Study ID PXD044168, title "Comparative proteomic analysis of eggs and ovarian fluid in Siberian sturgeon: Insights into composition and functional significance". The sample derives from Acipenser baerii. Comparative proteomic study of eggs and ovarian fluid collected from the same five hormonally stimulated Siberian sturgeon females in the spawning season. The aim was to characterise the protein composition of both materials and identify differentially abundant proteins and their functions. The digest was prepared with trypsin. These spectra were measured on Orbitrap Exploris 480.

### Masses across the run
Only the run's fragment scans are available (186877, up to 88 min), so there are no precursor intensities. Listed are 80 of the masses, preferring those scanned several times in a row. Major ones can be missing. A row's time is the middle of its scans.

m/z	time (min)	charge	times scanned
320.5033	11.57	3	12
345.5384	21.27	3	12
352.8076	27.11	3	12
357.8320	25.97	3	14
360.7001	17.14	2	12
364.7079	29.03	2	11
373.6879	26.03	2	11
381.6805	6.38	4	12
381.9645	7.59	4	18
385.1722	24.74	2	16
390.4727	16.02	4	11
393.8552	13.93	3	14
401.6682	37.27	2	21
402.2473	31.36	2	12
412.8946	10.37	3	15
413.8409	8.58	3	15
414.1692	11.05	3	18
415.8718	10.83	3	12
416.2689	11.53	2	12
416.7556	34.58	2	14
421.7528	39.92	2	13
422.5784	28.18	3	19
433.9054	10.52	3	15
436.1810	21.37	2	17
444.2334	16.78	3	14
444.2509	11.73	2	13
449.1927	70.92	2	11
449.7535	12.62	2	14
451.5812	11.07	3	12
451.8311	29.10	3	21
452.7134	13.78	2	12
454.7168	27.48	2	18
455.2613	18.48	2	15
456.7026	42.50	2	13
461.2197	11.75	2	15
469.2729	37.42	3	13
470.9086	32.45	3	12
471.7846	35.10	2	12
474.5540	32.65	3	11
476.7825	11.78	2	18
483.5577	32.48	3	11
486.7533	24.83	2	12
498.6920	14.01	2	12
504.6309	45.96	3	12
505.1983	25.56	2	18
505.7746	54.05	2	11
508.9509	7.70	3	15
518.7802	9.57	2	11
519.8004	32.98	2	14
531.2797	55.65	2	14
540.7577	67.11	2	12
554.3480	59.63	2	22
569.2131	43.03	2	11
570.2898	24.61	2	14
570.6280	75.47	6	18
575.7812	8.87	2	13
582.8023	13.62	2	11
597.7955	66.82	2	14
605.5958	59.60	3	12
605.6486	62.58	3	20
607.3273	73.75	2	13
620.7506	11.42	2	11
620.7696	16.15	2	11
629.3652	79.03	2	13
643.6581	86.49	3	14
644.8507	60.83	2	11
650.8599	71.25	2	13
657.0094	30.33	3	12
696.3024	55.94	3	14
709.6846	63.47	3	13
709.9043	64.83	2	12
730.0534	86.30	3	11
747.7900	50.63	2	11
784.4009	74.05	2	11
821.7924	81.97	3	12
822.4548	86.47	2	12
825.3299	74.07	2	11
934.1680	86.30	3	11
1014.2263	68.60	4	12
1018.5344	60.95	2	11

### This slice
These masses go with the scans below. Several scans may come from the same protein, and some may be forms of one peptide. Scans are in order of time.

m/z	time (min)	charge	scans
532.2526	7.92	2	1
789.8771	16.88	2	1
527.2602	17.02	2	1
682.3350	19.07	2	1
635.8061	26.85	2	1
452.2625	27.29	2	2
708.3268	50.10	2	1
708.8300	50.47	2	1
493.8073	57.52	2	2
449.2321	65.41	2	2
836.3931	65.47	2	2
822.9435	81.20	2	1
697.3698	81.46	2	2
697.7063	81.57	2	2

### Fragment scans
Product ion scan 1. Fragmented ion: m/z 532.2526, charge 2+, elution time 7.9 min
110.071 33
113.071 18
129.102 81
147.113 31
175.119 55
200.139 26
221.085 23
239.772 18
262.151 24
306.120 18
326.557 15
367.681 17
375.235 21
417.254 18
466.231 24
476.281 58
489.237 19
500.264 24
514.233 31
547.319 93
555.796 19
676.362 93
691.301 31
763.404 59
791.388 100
First choice: GGGTDEATLSR
Probability correct: 98%
Peak identities: [(175.119, "y1"), (262.151, "y2"), (375.235, "y3"), (476.281, "y4"), (547.319, "y5"), (676.362, "y6"), (791.388, "y7"), (466.231, "y9-18(2+)")]

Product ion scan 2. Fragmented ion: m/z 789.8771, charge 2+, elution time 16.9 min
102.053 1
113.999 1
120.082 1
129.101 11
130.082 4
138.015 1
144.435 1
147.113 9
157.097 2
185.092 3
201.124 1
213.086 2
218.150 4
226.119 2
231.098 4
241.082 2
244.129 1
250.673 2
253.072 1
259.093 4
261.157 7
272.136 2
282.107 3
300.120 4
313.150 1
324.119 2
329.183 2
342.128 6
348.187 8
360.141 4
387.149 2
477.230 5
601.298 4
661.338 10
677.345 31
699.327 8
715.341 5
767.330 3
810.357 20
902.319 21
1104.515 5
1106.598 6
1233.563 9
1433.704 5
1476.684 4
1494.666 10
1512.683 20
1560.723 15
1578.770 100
First choice: RDESINFNQEQAK
Probability correct: 90%
Peak identities: [(147.113, "y1"), (218.150, "y2"), (272.136, "b2"), (601.298, "b5"), (715.341, "b6"), (1104.515, "b9"), (1233.563, "b10"), (129.101, "y1-18"), (201.124, "y2-17"), (329.183, "y3-17"), (120.082, "imm(F)")]

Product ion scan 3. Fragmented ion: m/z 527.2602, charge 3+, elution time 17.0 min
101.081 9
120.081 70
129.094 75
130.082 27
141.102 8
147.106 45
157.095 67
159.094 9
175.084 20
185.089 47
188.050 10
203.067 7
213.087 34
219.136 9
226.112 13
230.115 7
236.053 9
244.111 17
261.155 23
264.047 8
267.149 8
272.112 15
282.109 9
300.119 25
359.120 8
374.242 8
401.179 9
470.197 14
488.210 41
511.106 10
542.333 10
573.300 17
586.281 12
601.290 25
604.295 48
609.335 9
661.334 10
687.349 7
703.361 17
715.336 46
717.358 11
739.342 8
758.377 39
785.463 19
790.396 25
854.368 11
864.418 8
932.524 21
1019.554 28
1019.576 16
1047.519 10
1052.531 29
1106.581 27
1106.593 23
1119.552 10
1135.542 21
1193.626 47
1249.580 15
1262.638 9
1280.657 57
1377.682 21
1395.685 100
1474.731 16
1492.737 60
First choice: RDESINFNQEQAK selected as M+1
Probability correct: 65%
Peak identities: [(717.358, "y6"), (864.418, "y7"), (401.179, "b3"), (488.210, "b4"), (601.290, "b5"), (715.336, "b6"), (586.281, "y5-17"), (470.197, "b4-18"), (573.300, "a5"), (120.081, "imm(F)")]

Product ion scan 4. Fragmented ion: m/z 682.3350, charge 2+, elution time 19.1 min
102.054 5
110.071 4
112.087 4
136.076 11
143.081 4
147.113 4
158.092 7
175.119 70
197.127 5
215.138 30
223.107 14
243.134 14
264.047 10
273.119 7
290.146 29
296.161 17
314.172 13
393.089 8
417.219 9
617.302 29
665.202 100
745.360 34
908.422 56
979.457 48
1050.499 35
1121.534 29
First choice: ELAAAYQAENQR
Probability correct: 99%
Peak identities: [(175.119, "y1"), (417.219, "y3"), (617.302, "y5"), (745.360, "y6"), (908.422, "y7"), (979.457, "y8"), (1050.499, "y9"), (1121.534, "y10"), (243.134, "b2"), (314.172, "b3"), (158.092, "y1-17"), (296.161, "b3-18"), (102.054, "a1"), (215.138, "a2"), (143.081, "internal AA"), (112.087, "imm(R-17)"), (136.076, "imm(Y)")]

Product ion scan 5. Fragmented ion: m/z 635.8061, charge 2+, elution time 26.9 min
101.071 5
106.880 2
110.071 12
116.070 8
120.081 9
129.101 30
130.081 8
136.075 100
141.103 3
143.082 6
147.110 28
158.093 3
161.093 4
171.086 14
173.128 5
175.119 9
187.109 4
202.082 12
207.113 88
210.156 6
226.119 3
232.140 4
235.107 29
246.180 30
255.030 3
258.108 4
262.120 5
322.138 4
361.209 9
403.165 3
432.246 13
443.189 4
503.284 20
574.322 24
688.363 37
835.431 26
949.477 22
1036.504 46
First choice: AYSNFNAAADVK
Probability correct: 99%
Peak identities: [(147.110, "y1"), (246.180, "y2"), (361.209, "y3"), (432.246, "y4"), (503.284, "y5"), (574.322, "y6"), (688.363, "y7"), (835.431, "y8"), (949.477, "y9"), (1036.504, "y10"), (235.107, "b2"), (322.138, "b3"), (129.101, "y1-18"), (207.113, "a2"), (143.082, "internal AA"), (202.082, "internal SN"), (258.108, "internal AAD"), (262.120, "internal NF"), (120.081, "imm(F)"), (136.075, "imm(Y)")]

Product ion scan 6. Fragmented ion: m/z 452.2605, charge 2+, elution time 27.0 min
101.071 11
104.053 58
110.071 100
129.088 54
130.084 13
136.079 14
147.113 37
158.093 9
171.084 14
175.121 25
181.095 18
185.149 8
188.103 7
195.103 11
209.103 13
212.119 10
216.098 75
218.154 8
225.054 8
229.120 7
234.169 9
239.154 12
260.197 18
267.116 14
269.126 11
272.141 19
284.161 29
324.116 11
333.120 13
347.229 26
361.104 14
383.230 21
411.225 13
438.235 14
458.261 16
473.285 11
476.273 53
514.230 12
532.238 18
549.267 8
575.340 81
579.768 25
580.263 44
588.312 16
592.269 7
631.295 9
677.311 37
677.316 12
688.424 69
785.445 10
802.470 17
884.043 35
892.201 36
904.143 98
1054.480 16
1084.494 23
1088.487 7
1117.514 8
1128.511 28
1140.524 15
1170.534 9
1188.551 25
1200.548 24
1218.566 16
First choice: TNIVESIK
Probability correct: 99%
Peak identities: [(147.113, "y1"), (260.197, "y2"), (347.229, "y3"), (476.273, "y4"), (575.340, "y5"), (688.424, "y6"), (802.470, "y7"), (216.098, "b2"), (130.084, "y1-17"), (458.261, "y4-18"), (785.445, "y7-17"), (411.225, "b4-17"), (188.103, "a2")]

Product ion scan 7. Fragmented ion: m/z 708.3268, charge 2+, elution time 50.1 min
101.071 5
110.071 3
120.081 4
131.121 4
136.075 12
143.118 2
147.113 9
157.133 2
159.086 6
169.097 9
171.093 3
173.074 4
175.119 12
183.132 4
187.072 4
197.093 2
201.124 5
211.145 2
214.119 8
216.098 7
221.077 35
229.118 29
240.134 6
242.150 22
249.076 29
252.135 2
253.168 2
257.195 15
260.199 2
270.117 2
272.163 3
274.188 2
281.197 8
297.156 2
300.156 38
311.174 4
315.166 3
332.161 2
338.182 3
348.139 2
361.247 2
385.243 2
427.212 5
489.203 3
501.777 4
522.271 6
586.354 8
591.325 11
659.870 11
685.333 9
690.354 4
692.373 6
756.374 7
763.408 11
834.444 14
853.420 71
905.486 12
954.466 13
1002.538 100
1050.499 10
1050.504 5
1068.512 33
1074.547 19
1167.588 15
First choice: C(mmts)VVNTPAYFAER
Probability correct: 99%
Peak identities: [(175.119, "y1"), (522.271, "y4"), (685.333, "y5"), (756.374, "y6"), (853.420, "y7"), (427.212, "y7(2+)"), (954.466, "y8"), (1068.512, "y9"), (1167.588, "y10"), (249.076, "b2"), (348.139, "b3"), (1050.499, "y9-18"), (221.077, "a2"), (297.156, "internal VNT-18"), (315.166, "internal VNT"), (332.161, "internal PAY"), (120.081, "imm(F)"), (136.075, "imm(Y)")]

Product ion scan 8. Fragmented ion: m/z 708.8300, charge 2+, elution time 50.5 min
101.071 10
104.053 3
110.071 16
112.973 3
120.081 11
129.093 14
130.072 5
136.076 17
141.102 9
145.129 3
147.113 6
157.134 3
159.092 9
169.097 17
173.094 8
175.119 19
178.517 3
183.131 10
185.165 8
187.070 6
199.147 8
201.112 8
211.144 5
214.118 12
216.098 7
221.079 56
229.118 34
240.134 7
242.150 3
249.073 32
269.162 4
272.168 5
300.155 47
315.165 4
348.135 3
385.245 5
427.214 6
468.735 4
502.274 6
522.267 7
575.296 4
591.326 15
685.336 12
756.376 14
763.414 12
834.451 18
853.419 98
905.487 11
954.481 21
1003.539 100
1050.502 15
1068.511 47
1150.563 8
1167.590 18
First choice: C(mmts)VVNTPAYFAER selected as M+1
Probability correct: 99%
Peak identities: [(175.119, "y1"), (522.267, "y4"), (685.336, "y5"), (756.376, "y6"), (853.419, "y7"), (427.214, "y7(2+)"), (954.481, "y8"), (1068.511, "y9"), (1167.590, "y10"), (249.073, "b2"), (348.135, "b3"), (468.735, "y8-18(2+)"), (1050.502, "y9-18"), (1150.563, "y10-17"), (575.296, "y10-18(2+)"), (221.079, "a2"), (141.102, "internal PA-28"), (169.097, "internal PA"), (214.118, "internal VN"), (216.098, "internal NT"), (315.165, "internal VNT"), (120.081, "imm(F)"), (136.076, "imm(Y)")]

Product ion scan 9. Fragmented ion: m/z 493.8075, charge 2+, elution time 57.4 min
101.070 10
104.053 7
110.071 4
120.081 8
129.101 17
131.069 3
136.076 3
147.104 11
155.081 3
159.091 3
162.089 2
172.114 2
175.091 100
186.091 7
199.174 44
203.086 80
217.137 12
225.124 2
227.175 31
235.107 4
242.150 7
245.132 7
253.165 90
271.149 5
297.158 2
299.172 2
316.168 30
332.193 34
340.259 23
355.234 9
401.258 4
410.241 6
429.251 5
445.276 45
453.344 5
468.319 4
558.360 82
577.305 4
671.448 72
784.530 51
First choice: AMLILLQGK
Probability correct: 99%
Peak identities: [(332.193, "y3"), (445.276, "y4"), (558.360, "y5"), (671.448, "y6"), (784.530, "y7"), (203.086, "b2"), (316.168, "b3"), (429.251, "b4"), (129.101, "y1-18"), (175.091, "a2"), (401.258, "a4"), (217.137, "internal ML-28"), (227.175, "internal LI"), (242.150, "internal LQ"), (245.132, "internal ML"), (299.172, "internal LQG"), (340.259, "internal LIL"), (355.234, "internal LLQ"), (453.344, "internal LILL"), (468.319, "internal ILLQ"), (101.070, "imm(Q)"), (104.053, "imm(M)")]

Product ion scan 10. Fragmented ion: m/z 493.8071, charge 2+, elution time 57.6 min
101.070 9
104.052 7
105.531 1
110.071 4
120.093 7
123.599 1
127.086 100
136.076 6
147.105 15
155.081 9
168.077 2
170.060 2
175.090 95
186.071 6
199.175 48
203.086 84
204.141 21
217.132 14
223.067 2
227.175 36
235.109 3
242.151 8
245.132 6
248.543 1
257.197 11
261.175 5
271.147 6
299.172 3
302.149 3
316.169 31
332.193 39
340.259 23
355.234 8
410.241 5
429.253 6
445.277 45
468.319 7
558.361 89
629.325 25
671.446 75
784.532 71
Same precursor as scan 9 and at about the same time. Recurring here: scan 9's b2, b3, b4, y3, y4, y5, y6 and y7.
First choice: AMLILLQGK
Probability correct: 99%
Peak identities: [(332.193, "y3"), (445.277, "y4"), (558.361, "y5"), (671.446, "y6"), (784.532, "y7"), (203.086, "b2"), (316.169, "b3"), (429.253, "b4"), (175.090, "a2"), (227.175, "internal LI"), (242.151, "internal LQ"), (245.132, "internal ML"), (299.172, "internal LQG"), (340.259, "internal LIL"), (355.234, "internal LLQ"), (468.319, "internal ILLQ"), (101.070, "imm(Q)"), (104.052, "imm(M)")]

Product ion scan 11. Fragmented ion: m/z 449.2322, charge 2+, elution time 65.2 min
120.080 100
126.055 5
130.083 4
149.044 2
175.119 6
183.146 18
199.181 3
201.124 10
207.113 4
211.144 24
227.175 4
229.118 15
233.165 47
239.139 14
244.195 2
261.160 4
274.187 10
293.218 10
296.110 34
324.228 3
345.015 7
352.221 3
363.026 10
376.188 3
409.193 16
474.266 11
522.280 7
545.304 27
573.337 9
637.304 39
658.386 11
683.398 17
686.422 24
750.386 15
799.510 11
First choice: FIDILC(mmts)K
Probability correct: 99%
Peak identities: [(296.110, "y2"), (409.193, "y3"), (522.280, "y4"), (637.304, "y5"), (750.386, "y6"), (261.160, "b2"), (376.188, "b3"), (233.165, "a2"), (199.181, "internal IL-28"), (201.124, "internal ID-28"), (227.175, "internal IL"), (229.118, "internal ID"), (120.080, "imm(F)")]

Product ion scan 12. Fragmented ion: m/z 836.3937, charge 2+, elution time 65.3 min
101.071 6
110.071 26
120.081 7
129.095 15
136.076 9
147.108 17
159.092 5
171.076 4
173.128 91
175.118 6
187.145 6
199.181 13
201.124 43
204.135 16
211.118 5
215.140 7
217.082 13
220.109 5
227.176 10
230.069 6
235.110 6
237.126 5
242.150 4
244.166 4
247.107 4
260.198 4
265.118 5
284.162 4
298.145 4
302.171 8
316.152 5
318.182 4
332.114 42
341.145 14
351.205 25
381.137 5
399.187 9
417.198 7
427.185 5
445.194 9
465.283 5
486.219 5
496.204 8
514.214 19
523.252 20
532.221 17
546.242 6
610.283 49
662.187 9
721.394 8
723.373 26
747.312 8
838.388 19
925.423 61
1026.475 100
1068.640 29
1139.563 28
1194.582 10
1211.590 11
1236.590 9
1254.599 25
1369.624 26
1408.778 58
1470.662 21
First choice: SLTDDLTSDISGDFGK selected as M+1
Probability correct: 99%
Peak identities: [(204.135, "y2"), (351.205, "y3"), (523.252, "y5"), (610.283, "y6"), (723.373, "y7"), (838.388, "y8"), (925.423, "y9"), (1026.475, "y10"), (1139.563, "y11"), (1254.599, "y12"), (1369.624, "y13"), (1470.662, "y14"), (201.124, "b2"), (302.171, "b3"), (417.198, "b4"), (532.221, "b5"), (1236.590, "y12-18"), (284.162, "b3-18"), (399.187, "b4-18"), (514.214, "b5-18"), (173.128, "a2"), (187.145, "internal LT-28"), (215.140, "internal LT"), (217.082, "internal TD"), (316.152, "internal SDI"), (445.194, "internal LTDD"), (120.081, "imm(F)")]

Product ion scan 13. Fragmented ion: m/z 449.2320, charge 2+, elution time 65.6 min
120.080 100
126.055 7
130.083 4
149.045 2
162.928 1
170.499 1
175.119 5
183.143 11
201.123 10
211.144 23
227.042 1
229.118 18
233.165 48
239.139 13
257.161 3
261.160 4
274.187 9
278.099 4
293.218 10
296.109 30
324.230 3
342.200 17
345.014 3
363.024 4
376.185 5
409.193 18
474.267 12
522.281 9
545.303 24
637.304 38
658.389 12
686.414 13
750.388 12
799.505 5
The same precursor as scan 11 and at about the same time. The peaks in common include that scan's b2, b3, y2, y3, y4, y5 and y6.
First choice: FIDILC(mmts)K
Probability correct: 99%
Peak identities: [(296.109, "y2"), (409.193, "y3"), (522.281, "y4"), (637.304, "y5"), (750.388, "y6"), (261.160, "b2"), (376.185, "b3"), (278.099, "y2-18"), (233.165, "a2"), (201.123, "internal ID-28"), (229.118, "internal ID"), (342.200, "internal IDI"), (120.080, "imm(F)")]

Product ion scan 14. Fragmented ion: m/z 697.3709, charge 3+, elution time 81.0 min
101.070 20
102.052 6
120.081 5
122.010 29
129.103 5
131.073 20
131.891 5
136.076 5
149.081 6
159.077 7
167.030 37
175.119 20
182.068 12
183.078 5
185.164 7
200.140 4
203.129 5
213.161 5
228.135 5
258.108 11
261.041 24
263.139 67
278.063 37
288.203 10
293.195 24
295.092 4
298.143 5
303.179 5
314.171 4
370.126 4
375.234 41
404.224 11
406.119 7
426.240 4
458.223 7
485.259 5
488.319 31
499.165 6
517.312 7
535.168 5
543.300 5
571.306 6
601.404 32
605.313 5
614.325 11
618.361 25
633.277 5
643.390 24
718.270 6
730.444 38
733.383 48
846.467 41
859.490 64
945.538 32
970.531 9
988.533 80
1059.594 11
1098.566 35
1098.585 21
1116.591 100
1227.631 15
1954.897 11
First choice: SAIEGIGTTESVVIDTITQR
Probability correct: 99%
Peak identities: [(175.119, "y1"), (303.179, "y2"), (404.224, "y3"), (517.312, "y4"), (618.361, "y5"), (733.383, "y6"), (846.467, "y7"), (945.538, "y8"), (159.077, "b2"), (458.223, "b5"), (571.306, "b6"), (101.070, "imm(Q)")]

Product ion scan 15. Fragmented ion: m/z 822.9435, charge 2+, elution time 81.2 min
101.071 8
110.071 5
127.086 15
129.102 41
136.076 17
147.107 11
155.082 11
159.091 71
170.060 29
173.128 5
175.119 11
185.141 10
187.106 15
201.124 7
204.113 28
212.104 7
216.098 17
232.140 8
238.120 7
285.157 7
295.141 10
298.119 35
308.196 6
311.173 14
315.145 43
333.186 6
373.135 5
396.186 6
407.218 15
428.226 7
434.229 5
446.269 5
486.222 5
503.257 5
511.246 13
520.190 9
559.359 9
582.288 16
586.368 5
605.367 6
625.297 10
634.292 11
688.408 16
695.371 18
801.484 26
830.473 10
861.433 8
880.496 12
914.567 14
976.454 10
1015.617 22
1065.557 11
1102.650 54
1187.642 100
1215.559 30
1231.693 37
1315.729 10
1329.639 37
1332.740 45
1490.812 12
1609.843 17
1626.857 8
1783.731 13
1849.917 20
First choice: GPGTTESTLIEILASR
Probability correct: 99%
Peak identities: [(175.119, "y1"), (333.186, "y3"), (446.269, "y4"), (559.359, "y5"), (688.408, "y6"), (801.484, "y7"), (914.567, "y8"), (1015.617, "y9"), (1102.650, "y10"), (1231.693, "y11"), (1332.740, "y12"), (1490.812, "y14"), (155.082, "b2"), (212.104, "b3"), (1315.729, "y12-17"), (295.141, "b4-18"), (396.186, "b5-18"), (127.086, "a2"), (486.222, "internal PGTTE")]

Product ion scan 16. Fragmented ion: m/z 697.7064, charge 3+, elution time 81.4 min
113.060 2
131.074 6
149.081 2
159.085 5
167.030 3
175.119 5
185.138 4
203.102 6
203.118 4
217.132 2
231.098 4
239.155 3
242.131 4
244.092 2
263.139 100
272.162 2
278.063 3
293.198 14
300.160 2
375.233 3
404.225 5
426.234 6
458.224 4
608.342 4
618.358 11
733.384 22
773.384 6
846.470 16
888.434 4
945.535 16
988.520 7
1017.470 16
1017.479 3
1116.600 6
First choice: SAIEGIGTTESVVIDTITQR selected as M+1
Probability correct: 90%
Peak identities: [(175.119, "y1"), (404.225, "y3"), (618.358, "y5"), (733.384, "y6"), (846.470, "y7"), (945.535, "y8"), (272.162, "b3"), (458.224, "b5")]

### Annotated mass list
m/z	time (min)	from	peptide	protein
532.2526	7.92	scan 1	GGGTDEATLSR	ANXA3
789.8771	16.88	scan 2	RDESINFNQEQAK	ANXA3
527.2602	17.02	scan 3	RDESINFNQEQAK selected as M+1 (uncertain)	ANXA3, if the peptide is right
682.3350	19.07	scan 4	ELAAAYQAENQR	ANXA3
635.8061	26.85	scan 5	AYSNFNAAADVK	ANXA3
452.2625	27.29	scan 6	TNIVESIK	a variant or close relative of ANXA3
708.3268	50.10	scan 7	C(mmts)VVNTPAYFAER	ANXA3
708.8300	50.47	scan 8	C(mmts)VVNTPAYFAER selected as M+1	ANXA3
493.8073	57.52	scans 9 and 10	AMLILLQGK	ANXA3
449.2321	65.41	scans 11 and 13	FIDILC(mmts)K	ANXA3
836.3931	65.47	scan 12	SLTDDLTSDISGDFGK selected as M+1	ANXA3
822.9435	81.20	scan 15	GPGTTESTLIEILASR	ANXA3
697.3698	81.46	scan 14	SAIEGIGTTESVVIDTITQR	ANXA3
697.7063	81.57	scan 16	SAIEGIGTTESVVIDTITQR selected as M+1	ANXA3

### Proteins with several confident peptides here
- Scans 1, 2, 4, 5, 6, 7, 8, 9, 10, 11, 12, 13, 14, 15 and 16: 11 peptides of Annexin (ANXA3, A0AAD8GL22, Acipenser oxyrinchus) or of its close relatives. Scan 3 may belong here too.